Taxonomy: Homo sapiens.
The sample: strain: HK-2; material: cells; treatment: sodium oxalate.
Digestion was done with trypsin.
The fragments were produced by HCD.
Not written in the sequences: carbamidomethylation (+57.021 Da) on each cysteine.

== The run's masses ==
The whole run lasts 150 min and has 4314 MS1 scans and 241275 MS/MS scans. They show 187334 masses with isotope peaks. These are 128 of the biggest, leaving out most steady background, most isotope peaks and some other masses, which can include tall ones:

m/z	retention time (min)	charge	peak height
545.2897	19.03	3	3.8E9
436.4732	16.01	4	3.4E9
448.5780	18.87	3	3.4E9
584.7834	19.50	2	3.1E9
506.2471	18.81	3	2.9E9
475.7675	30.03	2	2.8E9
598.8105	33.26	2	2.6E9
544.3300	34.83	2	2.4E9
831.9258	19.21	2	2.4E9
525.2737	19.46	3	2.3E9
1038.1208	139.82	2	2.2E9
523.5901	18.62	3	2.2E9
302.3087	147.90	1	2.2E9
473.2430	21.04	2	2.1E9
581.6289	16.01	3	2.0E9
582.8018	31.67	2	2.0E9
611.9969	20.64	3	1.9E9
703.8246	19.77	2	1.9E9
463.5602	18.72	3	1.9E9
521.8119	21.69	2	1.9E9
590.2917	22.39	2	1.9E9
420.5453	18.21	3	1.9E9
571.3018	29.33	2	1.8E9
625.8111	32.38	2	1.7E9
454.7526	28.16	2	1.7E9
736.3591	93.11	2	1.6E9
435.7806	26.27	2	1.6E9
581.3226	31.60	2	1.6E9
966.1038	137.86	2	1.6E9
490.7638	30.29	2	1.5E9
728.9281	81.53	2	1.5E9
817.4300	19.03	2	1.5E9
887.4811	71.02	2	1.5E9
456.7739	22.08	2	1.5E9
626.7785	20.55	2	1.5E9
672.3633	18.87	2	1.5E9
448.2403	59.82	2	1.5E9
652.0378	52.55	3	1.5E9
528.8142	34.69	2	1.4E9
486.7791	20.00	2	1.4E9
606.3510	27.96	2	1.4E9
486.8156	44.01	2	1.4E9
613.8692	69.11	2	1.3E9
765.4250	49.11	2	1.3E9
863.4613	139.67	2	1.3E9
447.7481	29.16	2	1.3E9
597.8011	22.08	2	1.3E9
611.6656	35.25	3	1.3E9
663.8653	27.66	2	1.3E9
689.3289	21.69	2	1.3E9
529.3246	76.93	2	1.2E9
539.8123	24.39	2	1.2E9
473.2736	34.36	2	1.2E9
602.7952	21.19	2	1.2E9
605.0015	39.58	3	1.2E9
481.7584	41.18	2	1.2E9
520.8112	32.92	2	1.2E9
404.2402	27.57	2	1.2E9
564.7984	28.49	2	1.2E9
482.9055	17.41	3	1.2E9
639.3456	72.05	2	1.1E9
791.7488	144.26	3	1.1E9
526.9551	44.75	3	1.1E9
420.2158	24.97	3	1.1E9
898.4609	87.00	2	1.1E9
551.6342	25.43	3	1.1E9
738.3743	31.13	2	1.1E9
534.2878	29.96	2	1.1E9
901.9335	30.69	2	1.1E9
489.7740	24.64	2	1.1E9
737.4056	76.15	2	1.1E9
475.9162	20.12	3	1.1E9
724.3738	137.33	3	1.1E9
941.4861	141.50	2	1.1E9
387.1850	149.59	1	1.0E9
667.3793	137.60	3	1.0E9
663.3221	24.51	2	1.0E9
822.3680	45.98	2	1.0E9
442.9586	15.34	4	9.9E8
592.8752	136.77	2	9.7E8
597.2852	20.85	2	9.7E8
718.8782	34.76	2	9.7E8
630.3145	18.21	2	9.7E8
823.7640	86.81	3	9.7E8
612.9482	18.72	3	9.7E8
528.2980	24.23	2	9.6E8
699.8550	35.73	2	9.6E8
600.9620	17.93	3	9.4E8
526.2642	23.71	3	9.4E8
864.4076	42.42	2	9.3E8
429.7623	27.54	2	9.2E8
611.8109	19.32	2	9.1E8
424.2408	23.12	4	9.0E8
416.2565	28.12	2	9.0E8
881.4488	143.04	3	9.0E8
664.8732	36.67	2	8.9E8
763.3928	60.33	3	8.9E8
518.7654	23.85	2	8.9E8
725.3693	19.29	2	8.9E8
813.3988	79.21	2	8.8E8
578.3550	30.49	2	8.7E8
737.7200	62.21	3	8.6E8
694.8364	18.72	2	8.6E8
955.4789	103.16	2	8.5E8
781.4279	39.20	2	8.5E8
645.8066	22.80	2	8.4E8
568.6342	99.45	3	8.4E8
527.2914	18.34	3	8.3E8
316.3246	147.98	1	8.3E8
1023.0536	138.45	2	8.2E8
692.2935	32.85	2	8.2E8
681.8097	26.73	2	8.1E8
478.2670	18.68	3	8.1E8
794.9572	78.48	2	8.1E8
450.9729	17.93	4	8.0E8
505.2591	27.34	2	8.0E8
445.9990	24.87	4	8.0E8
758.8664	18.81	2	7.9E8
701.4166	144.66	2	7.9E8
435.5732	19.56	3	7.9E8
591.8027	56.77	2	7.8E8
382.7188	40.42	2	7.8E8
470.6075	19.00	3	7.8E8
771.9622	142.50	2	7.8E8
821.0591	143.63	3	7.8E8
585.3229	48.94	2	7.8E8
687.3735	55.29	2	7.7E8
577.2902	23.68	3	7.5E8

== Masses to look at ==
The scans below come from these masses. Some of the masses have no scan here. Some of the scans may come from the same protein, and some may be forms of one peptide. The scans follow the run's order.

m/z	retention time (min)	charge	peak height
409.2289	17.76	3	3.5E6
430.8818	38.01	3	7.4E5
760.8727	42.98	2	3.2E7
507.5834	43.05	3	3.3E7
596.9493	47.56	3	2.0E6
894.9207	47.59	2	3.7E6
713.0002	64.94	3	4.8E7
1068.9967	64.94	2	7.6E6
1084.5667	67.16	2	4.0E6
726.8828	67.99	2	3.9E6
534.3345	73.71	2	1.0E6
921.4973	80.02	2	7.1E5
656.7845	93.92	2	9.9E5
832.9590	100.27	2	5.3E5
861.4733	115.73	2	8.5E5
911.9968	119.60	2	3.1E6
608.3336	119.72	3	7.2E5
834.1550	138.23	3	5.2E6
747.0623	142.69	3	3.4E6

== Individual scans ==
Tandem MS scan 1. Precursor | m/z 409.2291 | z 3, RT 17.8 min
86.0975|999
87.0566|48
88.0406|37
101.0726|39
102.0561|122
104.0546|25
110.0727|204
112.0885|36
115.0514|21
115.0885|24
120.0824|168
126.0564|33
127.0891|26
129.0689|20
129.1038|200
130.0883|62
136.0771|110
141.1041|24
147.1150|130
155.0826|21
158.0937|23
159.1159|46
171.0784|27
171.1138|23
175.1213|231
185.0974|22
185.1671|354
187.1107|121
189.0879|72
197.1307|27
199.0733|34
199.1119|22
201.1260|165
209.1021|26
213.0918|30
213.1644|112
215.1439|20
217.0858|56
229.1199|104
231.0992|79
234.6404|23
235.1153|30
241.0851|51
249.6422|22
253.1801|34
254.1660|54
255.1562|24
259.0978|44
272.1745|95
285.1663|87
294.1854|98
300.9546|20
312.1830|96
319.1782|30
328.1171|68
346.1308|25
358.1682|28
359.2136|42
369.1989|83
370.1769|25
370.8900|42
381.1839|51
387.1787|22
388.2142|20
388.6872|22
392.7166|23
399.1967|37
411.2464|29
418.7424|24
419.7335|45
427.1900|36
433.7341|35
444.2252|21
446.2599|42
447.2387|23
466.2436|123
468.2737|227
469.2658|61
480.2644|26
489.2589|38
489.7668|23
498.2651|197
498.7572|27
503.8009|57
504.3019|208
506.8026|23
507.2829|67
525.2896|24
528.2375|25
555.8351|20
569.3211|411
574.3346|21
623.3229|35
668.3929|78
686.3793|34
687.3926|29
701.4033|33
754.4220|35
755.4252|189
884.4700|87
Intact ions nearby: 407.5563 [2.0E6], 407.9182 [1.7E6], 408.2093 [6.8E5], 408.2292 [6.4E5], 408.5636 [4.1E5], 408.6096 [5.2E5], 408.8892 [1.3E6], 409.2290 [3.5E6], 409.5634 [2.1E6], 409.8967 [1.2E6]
Explained peaks: 86.10 = imm L/I, 569.32 = y5, 185.17 = a2, 175.12 = y1, 468.27 = y4, 110.07 = imm H, 755.43 = y7, 201.13 = internal-VT, 102.06 = imm E, 187.11 = internal-SV, 213.16 = b2, 229.12 = internal-VE, 312.18 = y2, 884.47 = y8, 285.17 = y5++, 231.10 = internal-EE-CO, 668.39 = y6, 189.09 = internal-ES-CO, 328.12 = internal-EES-H2O, 217.09 = internal-ES, 241.09 = internal-EE-H2O, 159.12 = internal-SV-CO, 259.10 = internal-EE, 112.09 = imm R-NH3, 433.73 = y8-H2O++, 199.07 = internal-ES-H2O, 358.17 = internal-VEE, 346.13 = internal-EES, 234.64 = y4++, 158.09 = y1-NH3
Peptide call: IVEESVTGVHR (near certain)

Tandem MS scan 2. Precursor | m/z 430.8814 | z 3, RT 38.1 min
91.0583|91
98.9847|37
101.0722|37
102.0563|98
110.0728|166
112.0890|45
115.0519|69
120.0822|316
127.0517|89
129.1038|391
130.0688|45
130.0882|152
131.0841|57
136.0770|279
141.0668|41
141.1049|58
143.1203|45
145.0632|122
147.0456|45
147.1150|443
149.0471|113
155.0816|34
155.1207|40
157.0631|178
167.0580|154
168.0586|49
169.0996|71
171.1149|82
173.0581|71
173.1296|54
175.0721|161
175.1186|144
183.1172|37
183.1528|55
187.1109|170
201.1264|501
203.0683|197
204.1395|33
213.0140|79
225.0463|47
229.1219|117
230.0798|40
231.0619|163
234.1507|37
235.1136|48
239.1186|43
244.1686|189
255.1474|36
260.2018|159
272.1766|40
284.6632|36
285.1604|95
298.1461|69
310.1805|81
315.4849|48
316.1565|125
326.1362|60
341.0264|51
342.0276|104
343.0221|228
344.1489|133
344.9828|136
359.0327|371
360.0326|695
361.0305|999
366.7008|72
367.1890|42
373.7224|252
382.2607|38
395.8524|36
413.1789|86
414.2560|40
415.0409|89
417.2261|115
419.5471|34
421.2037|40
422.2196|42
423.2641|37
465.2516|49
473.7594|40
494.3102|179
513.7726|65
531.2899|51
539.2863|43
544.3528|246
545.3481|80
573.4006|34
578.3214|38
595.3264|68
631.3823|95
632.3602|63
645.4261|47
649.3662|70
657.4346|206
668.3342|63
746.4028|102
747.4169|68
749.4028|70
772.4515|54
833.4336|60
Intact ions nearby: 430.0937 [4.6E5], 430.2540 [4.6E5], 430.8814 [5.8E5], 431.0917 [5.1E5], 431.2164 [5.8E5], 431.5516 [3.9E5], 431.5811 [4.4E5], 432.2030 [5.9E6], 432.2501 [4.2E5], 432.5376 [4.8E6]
Explained peaks: 147.12 = y1, 129.10 = y1-H2O, 136.08 = imm Y, 110.07 = imm H, 130.09 = y1-NH3, 145.06 = a2, 417.23 = y6++, 310.18 = y2, 366.70 = y5++, 173.06 = b2, 595.33 = y4, 833.43 = y6, 531.29 = y8++, 465.25 = y7-NH3++, 230.08 = b3, 473.76 = y7++
Peptide call: DGGDLTHWVYK (very likely)

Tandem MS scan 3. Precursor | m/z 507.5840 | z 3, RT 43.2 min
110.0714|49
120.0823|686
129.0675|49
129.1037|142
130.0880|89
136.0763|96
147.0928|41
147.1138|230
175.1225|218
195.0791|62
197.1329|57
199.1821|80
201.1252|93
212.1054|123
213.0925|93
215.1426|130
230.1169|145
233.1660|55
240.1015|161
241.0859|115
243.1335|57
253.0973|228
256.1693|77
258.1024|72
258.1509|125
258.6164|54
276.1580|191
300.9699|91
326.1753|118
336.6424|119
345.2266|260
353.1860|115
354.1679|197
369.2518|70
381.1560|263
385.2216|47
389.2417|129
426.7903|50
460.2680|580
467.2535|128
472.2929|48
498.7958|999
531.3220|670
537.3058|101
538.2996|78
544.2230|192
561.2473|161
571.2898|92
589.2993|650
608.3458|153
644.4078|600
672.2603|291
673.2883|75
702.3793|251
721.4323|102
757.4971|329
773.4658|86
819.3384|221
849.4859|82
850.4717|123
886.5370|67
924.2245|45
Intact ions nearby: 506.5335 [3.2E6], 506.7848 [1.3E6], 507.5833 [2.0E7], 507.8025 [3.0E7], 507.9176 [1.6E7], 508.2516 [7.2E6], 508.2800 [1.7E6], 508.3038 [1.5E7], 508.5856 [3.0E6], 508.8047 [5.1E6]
Explained peaks: 120.08 = imm F, 589.30 = y5, 672.26 = b5, 381.16 = b3, 345.23 = y3, 702.38 = y6, 253.10 = b2, 819.34 = b6, 175.12 = y1, 544.22 = b4, 336.64 = b5++, 136.08 = imm Y, 571.29 = y5-H2O, 110.07 = imm H
Peptide call: DHQYQFLEDAVR (near certain)

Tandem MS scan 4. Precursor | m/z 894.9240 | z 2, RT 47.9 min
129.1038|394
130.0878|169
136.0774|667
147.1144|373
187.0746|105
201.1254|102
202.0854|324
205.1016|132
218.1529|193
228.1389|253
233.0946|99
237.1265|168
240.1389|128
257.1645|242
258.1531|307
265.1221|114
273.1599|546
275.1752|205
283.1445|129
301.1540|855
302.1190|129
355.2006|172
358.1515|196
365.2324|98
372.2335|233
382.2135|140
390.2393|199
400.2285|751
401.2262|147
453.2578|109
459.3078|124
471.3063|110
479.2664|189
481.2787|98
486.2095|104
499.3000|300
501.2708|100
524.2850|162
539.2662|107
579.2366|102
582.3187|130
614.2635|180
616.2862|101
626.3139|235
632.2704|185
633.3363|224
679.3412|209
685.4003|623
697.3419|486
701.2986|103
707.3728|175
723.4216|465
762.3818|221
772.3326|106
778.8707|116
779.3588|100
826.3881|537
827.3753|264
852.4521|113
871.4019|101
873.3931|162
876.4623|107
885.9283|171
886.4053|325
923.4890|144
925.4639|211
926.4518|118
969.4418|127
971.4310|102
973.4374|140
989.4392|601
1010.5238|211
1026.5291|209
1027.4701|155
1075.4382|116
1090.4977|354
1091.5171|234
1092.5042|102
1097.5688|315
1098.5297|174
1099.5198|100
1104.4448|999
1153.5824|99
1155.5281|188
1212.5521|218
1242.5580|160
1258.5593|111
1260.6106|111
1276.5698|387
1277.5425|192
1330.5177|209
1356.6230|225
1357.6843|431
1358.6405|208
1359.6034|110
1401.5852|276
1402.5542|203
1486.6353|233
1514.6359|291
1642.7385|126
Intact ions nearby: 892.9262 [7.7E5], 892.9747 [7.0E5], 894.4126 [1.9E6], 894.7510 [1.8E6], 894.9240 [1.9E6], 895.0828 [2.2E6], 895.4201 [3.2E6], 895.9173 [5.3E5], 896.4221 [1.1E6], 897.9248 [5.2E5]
Explained peaks: 136.08 = imm Y, 723.42 = y7, 1357.68 = y13, 129.10 = y1-H2O, 147.11 = y1, 886.41 = parent-NH3++, 202.09 = b3, 1097.57 = y11, 372.23 = y4-H2O, 1486.64 = b15, 1010.52 = y10, 679.34 = y13++, 390.24 = y4, 130.09 = y1-NH3, 923.49 = y9, 1642.74 = b17, 852.45 = y8, 1260.61 = y12, 471.31 = y5-H2O, 453.26 = y9-H2O++, 772.33 = b16++
Peptide call: GSGDDPYSSAEPHVSGVK (very likely)

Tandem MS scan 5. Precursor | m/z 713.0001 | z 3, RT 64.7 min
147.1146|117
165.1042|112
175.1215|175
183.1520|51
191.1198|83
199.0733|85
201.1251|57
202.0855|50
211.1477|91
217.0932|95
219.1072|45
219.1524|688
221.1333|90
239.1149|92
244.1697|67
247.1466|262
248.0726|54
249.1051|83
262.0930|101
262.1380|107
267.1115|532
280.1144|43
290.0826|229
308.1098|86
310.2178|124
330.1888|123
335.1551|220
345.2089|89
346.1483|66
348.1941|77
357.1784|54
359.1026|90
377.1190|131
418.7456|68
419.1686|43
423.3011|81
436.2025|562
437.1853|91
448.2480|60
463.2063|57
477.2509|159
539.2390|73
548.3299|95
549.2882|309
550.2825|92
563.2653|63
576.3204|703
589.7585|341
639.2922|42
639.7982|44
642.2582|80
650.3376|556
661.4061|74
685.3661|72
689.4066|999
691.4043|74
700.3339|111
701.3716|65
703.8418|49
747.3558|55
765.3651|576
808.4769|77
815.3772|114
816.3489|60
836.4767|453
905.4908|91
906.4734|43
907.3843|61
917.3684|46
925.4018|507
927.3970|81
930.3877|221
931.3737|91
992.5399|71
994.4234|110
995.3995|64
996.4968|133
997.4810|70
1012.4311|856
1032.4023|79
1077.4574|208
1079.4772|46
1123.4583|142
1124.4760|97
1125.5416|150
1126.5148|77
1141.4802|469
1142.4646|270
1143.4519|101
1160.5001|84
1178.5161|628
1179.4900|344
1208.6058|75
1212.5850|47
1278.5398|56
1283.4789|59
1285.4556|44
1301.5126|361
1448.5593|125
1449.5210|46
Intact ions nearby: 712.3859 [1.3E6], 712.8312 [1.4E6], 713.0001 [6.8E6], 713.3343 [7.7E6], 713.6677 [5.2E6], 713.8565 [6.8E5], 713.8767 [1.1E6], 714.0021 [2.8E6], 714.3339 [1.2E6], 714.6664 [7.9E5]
Explained peaks: 689.41 = b6, 1012.43 = y8, 576.32 = b5, 765.37 = y6, 436.20 = y3, 650.34 = y5, 267.11 = b2, 925.40 = y7, 1141.48 = y9, 836.48 = b7, 1301.51 = y10, 549.29 = y4, 290.08 = internal-CE, 335.16 = y2, 175.12 = y1, 477.25 = b4, 1125.54 = b9, 1123.46 = y9-H2O, 996.50 = b8, 377.12 = internal-CES, 310.22 = internal-PLV, 994.42 = y8-H2O, 548.33 = a5, 239.11 = a2, 211.15 = internal-PL, 345.21 = b6++, 308.11 = internal-FC, 249.11 = b2-H2O, 423.30 = internal-PLVL, 642.26 = y10-H2O++, 808.48 = a7, 418.75 = b7++, 995.40 = y8-NH3, 907.38 = y7-H2O, 463.21 = y7++, 747.36 = y6-H2O, 248.07 = internal-SC, 183.15 = internal-PL-CO, 1212.59 = b10, 280.11 = internal-FC-CO
Peptide call: HEPLVLFCESCDTLTCR (near certain)

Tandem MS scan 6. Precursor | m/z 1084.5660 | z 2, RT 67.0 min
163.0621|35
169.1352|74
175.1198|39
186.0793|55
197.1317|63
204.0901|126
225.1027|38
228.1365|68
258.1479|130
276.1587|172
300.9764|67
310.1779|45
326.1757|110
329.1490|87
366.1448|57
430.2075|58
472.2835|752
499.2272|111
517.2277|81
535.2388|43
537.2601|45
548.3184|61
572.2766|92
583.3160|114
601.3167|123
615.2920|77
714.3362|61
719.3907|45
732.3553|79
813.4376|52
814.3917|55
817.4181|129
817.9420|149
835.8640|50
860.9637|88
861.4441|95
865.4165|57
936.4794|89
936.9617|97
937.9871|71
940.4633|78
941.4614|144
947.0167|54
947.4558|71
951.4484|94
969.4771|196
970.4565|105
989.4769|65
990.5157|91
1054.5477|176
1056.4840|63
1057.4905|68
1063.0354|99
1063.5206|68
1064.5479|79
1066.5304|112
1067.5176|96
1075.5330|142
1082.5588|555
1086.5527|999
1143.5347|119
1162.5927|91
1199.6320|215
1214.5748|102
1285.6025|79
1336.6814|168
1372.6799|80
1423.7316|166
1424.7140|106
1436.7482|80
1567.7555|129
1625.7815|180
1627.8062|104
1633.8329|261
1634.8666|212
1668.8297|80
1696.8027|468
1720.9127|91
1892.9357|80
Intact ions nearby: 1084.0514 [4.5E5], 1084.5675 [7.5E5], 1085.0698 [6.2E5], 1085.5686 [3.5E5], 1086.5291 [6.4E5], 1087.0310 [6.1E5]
Explained peaks: 1086.55 = y10, 472.28 = y4, 1082.56 = b11, 1696.80 = b17, 1633.83 = y15, 1199.63 = y11, 969.48 = b10, 276.16 = y2, 1336.68 = y12, 1423.73 = y13, 1075.53 = parent-H2O++, 258.15 = y2-H2O, 1567.76 = b16, 601.32 = y5, 583.32 = y5-H2O, 951.45 = b10-H2O, 990.52 = y19++, 1720.91 = y16, 860.96 = y16++, 329.15 = b4-H2O, 517.23 = b6-H2O, 1892.94 = b19, 1436.75 = b15, 1668.83 = a17, 732.36 = y6, 1064.55 = b11-H2O, 937.99 = b19-H2O++, 548.32 = internal-PISHL, 714.34 = y6-H2O, 814.39 = b9-H2O, 535.24 = b6
Peptide call: TSSATSPISHLPGSLMEPVEK (near certain)

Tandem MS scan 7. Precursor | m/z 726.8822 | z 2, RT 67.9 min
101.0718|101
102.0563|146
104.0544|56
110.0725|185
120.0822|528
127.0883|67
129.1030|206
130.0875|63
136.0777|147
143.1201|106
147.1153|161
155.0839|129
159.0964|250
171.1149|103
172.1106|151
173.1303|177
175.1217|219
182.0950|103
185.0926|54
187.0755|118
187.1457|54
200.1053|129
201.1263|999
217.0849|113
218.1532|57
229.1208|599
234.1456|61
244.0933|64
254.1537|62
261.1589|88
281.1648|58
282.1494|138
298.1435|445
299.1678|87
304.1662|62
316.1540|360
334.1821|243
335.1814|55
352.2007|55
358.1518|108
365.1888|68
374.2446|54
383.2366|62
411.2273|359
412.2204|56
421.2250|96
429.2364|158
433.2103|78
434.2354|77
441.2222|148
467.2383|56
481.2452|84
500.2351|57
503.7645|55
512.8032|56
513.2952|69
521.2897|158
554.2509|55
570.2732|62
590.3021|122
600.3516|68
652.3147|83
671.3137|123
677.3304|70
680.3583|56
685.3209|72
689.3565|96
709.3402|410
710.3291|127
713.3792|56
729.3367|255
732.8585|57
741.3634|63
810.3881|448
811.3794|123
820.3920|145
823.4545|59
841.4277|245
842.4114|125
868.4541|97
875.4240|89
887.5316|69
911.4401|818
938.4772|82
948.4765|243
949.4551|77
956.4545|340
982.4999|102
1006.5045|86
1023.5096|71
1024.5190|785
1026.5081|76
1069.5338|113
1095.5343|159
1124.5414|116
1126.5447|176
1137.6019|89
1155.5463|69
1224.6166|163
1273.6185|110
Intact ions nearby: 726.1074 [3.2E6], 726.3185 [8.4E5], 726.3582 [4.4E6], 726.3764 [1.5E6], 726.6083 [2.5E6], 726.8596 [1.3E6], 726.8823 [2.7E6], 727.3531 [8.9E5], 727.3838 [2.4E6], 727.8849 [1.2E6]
Explained peaks: 201.13 = a2, 911.44 = y9, 1024.52 = y10, 229.12 = b2, 810.39 = y8, 298.14 = b3-H2O, 709.34 = y7, 316.15 = b3, 411.23 = b4-H2O, 175.12 = y1, 1224.62 = y12, 429.24 = b4, 1137.60 = y11, 1006.50 = y10-H2O, 652.31 = y6, 434.24 = y4, 104.05 = imm M, 503.76 = y10-H2O++
Peptide call: DISILTTGMSATSR (near certain)

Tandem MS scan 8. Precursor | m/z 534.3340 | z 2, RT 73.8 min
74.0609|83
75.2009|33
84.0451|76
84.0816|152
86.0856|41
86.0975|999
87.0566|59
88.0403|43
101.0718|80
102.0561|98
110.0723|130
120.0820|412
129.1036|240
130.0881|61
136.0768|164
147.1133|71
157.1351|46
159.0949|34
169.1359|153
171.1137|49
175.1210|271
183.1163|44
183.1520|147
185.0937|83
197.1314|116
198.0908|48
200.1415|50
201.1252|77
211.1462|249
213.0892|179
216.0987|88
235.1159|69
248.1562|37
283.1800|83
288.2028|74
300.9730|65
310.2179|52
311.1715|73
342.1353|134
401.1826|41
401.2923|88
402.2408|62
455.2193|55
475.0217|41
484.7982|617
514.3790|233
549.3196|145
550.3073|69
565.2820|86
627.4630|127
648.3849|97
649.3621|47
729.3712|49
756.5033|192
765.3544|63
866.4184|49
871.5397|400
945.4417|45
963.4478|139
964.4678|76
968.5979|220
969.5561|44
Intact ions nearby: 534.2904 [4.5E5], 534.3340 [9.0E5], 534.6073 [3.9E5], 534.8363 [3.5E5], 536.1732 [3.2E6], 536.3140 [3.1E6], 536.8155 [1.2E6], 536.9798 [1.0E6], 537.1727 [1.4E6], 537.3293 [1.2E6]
Explained peaks: 86.10 = imm L/I, 484.80 = y8++, 871.54 = y7, 175.12 = y1, 514.38 = y4, 968.60 = y8, 756.50 = y6, 213.09 = internal-PD, 169.14 = a2, 342.14 = internal-PDE, 627.46 = y5, 197.13 = b2, 102.06 = imm E, 401.29 = y3, 185.09 = internal-PD-CO, 84.05 = imm E-H2O, 288.20 = y2, 455.22 = internal-PDEI, 649.36 = b6-H2O, 88.04 = imm D
Peptide call: VPDEIILLR (near certain)

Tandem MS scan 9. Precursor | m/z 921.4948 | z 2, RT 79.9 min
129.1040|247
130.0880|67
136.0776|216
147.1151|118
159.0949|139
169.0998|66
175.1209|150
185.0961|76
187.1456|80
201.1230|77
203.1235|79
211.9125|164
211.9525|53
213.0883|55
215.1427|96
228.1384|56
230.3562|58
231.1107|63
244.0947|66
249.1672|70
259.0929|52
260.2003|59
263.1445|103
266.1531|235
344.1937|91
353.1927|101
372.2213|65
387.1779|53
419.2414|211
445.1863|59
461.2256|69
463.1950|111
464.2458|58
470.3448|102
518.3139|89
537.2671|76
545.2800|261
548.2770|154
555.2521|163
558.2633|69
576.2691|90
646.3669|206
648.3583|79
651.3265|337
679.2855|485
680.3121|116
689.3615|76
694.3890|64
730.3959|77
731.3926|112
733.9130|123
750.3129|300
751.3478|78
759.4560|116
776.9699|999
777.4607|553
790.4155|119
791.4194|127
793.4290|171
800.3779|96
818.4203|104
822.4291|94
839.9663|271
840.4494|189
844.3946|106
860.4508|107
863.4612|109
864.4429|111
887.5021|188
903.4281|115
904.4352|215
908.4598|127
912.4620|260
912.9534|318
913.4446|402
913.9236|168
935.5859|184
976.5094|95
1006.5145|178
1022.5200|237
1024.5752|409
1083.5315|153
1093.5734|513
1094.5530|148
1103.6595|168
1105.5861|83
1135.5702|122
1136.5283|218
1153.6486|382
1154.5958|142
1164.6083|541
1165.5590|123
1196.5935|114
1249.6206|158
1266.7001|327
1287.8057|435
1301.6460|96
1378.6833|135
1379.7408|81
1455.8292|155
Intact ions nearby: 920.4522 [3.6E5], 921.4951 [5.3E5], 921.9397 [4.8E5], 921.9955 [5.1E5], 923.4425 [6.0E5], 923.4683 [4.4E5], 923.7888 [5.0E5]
Explained peaks: 1024.58 = y8, 1266.70 = y10, 912.95 = parent-NH3++, 912.46 = parent-H2O++, 136.08 = imm Y, 419.24 = y3, 646.37 = y5, 887.50 = y7, 548.28 = a5, 1083.53 = b9, 791.42 = y13++, 733.91 = y12++, 790.42 = b13++, 759.46 = y6, 1196.59 = b10, 800.38 = b7-H2O, 576.27 = b5, 518.31 = y4, 689.36 = b6, 558.26 = b5-H2O
Peptide call: YPDSILEHQIQVRPF (near certain)

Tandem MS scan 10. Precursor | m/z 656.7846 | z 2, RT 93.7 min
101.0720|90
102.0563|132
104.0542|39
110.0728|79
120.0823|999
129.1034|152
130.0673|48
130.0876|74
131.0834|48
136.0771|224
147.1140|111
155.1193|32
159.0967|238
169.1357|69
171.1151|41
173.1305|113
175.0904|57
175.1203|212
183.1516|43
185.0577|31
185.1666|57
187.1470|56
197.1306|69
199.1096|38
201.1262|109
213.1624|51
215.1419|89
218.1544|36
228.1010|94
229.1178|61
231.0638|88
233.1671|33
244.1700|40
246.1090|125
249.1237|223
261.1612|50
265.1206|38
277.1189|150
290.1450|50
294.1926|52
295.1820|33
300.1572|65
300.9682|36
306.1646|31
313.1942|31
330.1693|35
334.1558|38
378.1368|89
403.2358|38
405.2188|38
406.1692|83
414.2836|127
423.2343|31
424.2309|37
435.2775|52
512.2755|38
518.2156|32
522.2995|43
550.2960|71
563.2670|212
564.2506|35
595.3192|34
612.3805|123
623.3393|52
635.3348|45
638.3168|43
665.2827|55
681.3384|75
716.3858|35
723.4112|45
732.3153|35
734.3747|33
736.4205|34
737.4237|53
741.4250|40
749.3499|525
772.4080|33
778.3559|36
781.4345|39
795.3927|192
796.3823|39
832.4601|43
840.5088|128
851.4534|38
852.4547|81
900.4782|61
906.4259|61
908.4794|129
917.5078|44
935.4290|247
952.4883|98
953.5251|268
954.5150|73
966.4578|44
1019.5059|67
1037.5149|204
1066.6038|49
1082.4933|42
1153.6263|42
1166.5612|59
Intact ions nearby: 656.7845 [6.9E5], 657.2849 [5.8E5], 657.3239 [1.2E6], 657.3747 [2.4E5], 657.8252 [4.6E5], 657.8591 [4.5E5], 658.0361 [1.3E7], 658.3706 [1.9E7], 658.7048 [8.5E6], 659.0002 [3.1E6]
Explained peaks: 120.08 = imm F, 749.35 = y5, 935.43 = y6, 563.27 = y4, 175.12 = y1, 378.14 = b3, 231.06 = b2, 290.15 = y2, 1082.49 = y7, 403.24 = y3, 732.32 = y5-NH3
Peptide call: DDFWWCIDR (near certain)

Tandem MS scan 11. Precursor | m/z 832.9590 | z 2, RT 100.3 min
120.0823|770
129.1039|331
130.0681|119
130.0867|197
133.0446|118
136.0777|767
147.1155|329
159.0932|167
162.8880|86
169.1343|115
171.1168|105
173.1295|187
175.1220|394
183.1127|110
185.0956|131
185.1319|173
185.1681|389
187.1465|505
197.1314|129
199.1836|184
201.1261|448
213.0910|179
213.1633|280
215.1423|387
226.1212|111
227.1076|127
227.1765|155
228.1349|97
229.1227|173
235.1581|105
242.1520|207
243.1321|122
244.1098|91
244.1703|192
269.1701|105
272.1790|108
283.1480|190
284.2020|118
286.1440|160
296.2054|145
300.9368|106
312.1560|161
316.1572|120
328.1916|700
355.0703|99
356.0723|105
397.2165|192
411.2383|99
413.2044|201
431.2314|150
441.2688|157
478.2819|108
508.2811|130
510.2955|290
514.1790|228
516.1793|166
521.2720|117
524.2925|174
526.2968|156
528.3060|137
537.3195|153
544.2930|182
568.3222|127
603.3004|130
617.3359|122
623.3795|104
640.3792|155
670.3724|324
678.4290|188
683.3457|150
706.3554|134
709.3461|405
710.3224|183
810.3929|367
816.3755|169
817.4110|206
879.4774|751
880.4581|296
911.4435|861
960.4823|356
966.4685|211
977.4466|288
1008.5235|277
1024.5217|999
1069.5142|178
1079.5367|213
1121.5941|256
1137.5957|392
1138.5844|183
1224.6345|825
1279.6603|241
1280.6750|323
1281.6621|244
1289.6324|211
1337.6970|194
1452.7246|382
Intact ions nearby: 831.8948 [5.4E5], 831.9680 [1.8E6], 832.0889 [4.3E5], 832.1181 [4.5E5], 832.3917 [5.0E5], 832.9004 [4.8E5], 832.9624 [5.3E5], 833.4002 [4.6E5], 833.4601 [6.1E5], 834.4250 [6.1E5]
Against scan 7, the neutral mass is about 212.15 Da heavier. Shared peaks include scan 7's y1, y7, y8, y9, y10, y11 and y12. Moved by the same mass: that scan's b2 to 441.27 (b4 here), b3 to 528.31 (b5 here).
Explained peaks: 1024.52 = y10, 911.44 = y9, 1224.63 = y12, 328.19 = b3, 709.35 = y7, 175.12 = y1, 1137.60 = y11, 185.17 = a2, 1452.72 = y14, 810.39 = y8, 510.30 = b5-H2O, 213.16 = b2, 1337.70 = y13, 441.27 = b4, 528.31 = b5, 521.27 = y5, 623.38 = b6-H2O
Peptide call: IVDISILTTGMSATSR (near certain)

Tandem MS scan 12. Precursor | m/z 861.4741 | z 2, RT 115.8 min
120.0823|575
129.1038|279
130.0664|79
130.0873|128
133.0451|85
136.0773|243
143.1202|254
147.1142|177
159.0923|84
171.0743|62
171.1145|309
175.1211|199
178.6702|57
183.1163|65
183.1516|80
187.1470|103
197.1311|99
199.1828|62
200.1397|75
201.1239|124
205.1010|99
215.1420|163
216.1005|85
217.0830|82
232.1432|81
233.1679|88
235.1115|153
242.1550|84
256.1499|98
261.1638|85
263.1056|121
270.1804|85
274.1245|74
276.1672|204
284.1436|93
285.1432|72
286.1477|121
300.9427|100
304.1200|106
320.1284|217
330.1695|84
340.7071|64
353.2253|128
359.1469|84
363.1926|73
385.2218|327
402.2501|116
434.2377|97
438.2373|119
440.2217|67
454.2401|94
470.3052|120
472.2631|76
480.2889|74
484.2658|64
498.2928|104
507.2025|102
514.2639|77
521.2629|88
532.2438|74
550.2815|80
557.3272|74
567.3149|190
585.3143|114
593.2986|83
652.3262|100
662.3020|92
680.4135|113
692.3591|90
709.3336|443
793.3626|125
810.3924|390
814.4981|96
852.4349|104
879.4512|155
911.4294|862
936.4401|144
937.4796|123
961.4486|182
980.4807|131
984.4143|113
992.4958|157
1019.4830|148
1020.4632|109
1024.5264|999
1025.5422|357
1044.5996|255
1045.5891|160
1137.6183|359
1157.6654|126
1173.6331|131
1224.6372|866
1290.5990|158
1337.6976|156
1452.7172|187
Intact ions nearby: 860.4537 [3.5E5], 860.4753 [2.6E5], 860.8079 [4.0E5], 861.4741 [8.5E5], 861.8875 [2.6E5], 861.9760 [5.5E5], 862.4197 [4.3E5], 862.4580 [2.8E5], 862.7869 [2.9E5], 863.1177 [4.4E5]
Compared with scan 11, this peptide measures about 57.03 Da heavier. Recurring here: scan 11's y5, y7, y8, y9, y10, y12, y13 and y14. Shifted by that mass: scan 11's b4 to 498.29 (b5 here).
Explained peaks: 1024.53 = y10, 1224.64 = y12, 911.43 = y9, 709.33 = y7, 810.39 = y8, 171.11 = b2, 143.12 = a2, 175.12 = y1, 567.31 = b6-H2O, 1452.72 = y14, 1337.70 = y13, 793.36 = y8-NH3, 585.31 = b6, 498.29 = b5, 434.24 = y4, 521.26 = y5, 270.18 = b3, 480.29 = b5-H2O, 363.19 = y3
Peptide call: GIVDISILTTGMSATSR (near certain)

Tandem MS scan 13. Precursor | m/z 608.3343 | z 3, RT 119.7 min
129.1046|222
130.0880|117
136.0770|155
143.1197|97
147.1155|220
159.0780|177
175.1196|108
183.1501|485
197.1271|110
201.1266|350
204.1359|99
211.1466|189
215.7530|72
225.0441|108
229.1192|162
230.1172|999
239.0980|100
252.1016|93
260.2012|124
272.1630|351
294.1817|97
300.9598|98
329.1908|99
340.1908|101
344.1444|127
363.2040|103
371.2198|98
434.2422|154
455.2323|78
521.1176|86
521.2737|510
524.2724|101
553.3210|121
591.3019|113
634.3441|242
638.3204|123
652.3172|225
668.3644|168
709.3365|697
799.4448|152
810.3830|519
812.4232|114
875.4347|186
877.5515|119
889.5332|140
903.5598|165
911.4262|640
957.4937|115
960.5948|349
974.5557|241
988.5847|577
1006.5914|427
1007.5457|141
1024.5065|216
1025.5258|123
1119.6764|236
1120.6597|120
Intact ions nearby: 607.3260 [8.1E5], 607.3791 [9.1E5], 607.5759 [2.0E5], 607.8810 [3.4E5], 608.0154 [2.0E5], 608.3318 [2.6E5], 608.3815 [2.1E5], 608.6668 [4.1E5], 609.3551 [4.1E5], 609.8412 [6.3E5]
Against scan 12, this peptide measures about 101.05 Da heavier. Shared peaks include that scan's y1, y4, y5, y7, y8, y9 and y10. Shifted by that mass: that scan's b2 to 272.16 (b3 here).
Explained peaks: 709.34 = y7, 911.43 = y9, 810.38 = y8, 521.27 = y5, 272.16 = b3, 652.32 = y6, 1024.51 = y10, 159.08 = b2, 668.36 = b7-H2O, 434.24 = y4, 799.44 = b8, 175.12 = y1, 363.20 = y3
Peptide call: TGIVDISILTTGMSATSR (near certain)

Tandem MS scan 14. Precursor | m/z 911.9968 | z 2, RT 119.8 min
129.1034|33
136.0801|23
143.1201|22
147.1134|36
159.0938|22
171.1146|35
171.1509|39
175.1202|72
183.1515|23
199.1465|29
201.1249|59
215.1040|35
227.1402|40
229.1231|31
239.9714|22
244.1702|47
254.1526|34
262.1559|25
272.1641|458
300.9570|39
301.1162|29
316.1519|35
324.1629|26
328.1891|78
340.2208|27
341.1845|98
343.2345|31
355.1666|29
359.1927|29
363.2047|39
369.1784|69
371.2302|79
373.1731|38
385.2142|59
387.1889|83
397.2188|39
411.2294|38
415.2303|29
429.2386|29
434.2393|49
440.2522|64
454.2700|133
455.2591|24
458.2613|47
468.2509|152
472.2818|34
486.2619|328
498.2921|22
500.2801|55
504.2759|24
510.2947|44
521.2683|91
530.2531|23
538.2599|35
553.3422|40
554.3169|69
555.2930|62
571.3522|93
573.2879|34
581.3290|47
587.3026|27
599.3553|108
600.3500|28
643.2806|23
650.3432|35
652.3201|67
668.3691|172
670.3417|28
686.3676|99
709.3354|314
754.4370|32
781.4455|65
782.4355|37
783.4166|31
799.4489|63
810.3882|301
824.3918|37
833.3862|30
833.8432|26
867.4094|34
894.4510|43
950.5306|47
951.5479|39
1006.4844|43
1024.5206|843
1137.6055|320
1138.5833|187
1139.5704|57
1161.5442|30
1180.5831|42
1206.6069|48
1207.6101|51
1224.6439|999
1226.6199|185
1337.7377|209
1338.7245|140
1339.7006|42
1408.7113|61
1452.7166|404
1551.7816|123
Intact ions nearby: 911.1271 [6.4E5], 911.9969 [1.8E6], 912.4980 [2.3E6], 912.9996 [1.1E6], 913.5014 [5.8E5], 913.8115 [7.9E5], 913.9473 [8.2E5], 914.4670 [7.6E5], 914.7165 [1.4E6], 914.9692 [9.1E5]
The same neutral mass as scan 13, in a different charge state and at about the same time. Recurring here: scan 13's y1, y3, y4, y5, y6, y7, y8 and y10.
Explained peaks: 1224.64 = y12, 1024.52 = y10, 272.16 = b3, 1452.72 = y14, 486.26 = b5, 1137.61 = y11, 709.34 = y7, 810.39 = y8, 1337.74 = y13, 668.37 = b7-H2O, 468.25 = b5-H2O, 1551.78 = y15, 599.36 = b6, 686.37 = b7, 571.35 = a6, 521.27 = y5, 371.23 = b4, 328.19 = internal-IVD, 175.12 = y1, 652.32 = y6, 781.45 = b8-H2O, 799.45 = b8, 385.21 = internal-GIVD, 201.12 = internal-IS, 1207.61 = y12-NH3, 434.24 = y4, 1206.61 = y12-H2O, 581.33 = b6-H2O, 244.17 = a3, 1006.48 = y10-H2O, 363.20 = y3, 171.11 = internal-GI, 316.15 = internal-DIS, 215.10 = internal-VD, 254.15 = b3-H2O, 343.23 = a4, 429.24 = internal-DISI, 262.16 = y2, 143.12 = internal-GI-CO
Peptide call: TGIVDISILTTGMSATSR (near certain)

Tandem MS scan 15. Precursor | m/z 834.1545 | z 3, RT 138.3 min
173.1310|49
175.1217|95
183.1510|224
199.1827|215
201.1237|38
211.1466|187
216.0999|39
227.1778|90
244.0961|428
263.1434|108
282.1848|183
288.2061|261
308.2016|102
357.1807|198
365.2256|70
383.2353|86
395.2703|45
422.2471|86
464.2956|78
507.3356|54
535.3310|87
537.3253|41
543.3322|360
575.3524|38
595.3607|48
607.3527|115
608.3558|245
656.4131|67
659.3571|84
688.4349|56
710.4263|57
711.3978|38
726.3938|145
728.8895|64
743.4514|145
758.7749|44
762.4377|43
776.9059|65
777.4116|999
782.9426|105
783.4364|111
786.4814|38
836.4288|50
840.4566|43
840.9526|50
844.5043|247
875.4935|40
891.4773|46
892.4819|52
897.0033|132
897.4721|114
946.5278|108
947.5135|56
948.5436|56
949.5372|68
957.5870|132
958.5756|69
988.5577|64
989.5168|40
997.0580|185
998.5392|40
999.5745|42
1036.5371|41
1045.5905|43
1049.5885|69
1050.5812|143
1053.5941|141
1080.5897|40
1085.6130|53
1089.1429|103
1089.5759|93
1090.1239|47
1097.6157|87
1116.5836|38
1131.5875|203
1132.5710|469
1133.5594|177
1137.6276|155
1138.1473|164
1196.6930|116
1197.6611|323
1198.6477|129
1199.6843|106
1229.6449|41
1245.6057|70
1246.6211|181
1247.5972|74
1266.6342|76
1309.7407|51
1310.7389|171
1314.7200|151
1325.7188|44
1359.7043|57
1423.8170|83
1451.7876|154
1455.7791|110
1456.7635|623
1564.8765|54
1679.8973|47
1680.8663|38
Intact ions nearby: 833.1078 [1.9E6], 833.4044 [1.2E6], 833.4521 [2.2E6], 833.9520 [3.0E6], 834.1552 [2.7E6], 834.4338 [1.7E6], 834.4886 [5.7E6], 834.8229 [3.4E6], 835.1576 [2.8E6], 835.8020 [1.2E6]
Explained peaks: 543.33 = y5, 288.21 = y2, 844.50 = y8, 199.18 = a2, 997.06 = y18++, 282.18 = internal-LPA, 1137.63 = y21++, 1451.79 = y13, 1314.72 = y12, 726.39 = y13++, 743.45 = y7, 1053.59 = y19++, 957.59 = y9, 897.00 = y16++, 946.53 = y17++, 1199.68 = y11, 782.94 = y14++, 175.12 = y1, 227.18 = b2, 383.24 = internal-PALT, 656.41 = y6, 1564.88 = y14, 840.95 = y15++ 13C, 1679.90 = y15, 395.27 = b4, 840.46 = y15++, 1080.59 = y20-NH3++
Peptide call: LLPALTVLDIHDNQLTSLPSAIR (near certain)

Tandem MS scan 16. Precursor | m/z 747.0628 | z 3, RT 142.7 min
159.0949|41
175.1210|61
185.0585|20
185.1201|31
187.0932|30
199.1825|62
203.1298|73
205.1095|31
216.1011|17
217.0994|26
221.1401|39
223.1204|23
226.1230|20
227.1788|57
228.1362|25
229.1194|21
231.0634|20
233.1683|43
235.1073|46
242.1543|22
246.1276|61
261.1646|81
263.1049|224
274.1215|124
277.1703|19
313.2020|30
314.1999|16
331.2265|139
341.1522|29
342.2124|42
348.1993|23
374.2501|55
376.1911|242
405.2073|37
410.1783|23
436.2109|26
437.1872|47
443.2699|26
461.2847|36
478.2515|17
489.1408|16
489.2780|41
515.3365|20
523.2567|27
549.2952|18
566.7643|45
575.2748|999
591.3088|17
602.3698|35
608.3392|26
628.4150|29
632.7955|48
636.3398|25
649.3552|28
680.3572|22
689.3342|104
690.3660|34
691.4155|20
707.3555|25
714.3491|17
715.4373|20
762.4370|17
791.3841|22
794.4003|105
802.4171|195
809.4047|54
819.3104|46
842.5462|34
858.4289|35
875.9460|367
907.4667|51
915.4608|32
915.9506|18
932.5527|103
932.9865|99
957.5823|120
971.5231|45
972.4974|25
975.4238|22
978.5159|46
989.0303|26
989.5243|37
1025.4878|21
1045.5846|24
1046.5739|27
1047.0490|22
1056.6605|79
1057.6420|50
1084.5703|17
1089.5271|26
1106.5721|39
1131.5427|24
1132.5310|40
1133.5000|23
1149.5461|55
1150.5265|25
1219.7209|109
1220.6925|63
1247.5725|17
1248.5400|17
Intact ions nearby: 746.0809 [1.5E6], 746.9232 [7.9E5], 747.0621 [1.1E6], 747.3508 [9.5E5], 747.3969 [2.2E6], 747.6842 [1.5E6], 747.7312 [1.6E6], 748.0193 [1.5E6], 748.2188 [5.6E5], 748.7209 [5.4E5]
Explained peaks: 575.27 = y9++, 875.95 = y14++, 376.19 = b3, 263.10 = b2, 802.42 = y13++, 331.23 = y2, 957.58 = b8-H2O, 689.33 = y11++, 261.16 = internal-IF, 199.18 = internal-LI-CO, 175.12 = y1, 227.18 = internal-LI, 1149.55 = y9, 374.25 = internal-LIF, 809.40 = y6, 632.80 = y10++, 235.11 = a2, 566.76 = y9-NH3++, 233.17 = internal-IF-CO, 489.28 = b4, 1132.53 = y9-NH3, 405.21 = y6++, 989.52 = y16++ 13C, 461.28 = a4, 341.15 = internal-DPQ, 989.03 = y16++, 636.34 = b5, 1131.54 = y9-H2O, 348.20 = a3, 680.36 = y5, 791.38 = y6-H2O, 229.12 = internal-DL, 226.12 = internal-PQ, 591.31 = y4-H2O, 314.20 = y2-NH3
Peptide call: FDLIFLLLDPQDEAYDRR (near certain)

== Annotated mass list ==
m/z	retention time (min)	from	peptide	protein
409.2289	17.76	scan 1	IVEESVTGVHR	AHCYL1 (or a close relative)
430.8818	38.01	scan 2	DGGDLTHWVYK	AHCYL1
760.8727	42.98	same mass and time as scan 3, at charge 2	DHQYQFLEDAVR	TRIM28
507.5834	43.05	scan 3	DHQYQFLEDAVR	TRIM28
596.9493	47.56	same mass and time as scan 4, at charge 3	GSGDDPYSSAEPHVSGVK	TRIM28
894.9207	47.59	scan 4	GSGDDPYSSAEPHVSGVK	TRIM28
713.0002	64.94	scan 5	HEPLVLFCESCDTLTCR	TRIM28
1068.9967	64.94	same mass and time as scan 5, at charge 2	HEPLVLFCESCDTLTCR	TRIM28
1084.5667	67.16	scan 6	TSSATSPISHLPGSLMEPVEK	TBRG4
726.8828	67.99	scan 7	DISILTTGMSATSR	MCM4
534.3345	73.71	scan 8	VPDEIILLR	LRRC40
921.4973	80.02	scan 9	YPDSILEHQIQVRPF	MCM4
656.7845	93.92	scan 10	DDFWWCIDR	AHCYL1 (or a close relative)
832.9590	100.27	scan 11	IVDISILTTGMSATSR	MCM4
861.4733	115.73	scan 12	GIVDISILTTGMSATSR	MCM4
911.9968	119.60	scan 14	TGIVDISILTTGMSATSR	MCM4
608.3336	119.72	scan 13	TGIVDISILTTGMSATSR	MCM4
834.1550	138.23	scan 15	LLPALTVLDIHDNQLTSLPSAIR	LRRC40
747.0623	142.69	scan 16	FDLIFLLLDPQDEAYDRR	MCM4

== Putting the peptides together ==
- Scans 1, 2 and 10: 3 peptides of S-adenosylhomocysteine hydrolase-like protein 1 (AHCYL1, O43865). These scans cover residues 206-214, 229-239 and 251-261 of its 530 residues. 2 of the peptides could also come from a close relative.
- Scans 3, 4 and 5: 3 peptides of Transcription intermediary factor 1-beta (TRIM28, Q13263). These scans cover residues 214-230, 239-250 and 452-469 of its 835 residues.
- Scans 7, 9, 11, 12, 13, 14 and 16: 6 peptides of DNA replication licensing factor MCM4 (MCM4, P33991). These scans cover residues 249-263, 644-661 and 778-795 of its 863 residues.
- Scans 8 and 15: 2 peptides of Leucine-rich repeat-containing protein 40 (LRRC40, Q9H9A6). These scans cover residues 103-125 and 304-312 of its 602 residues.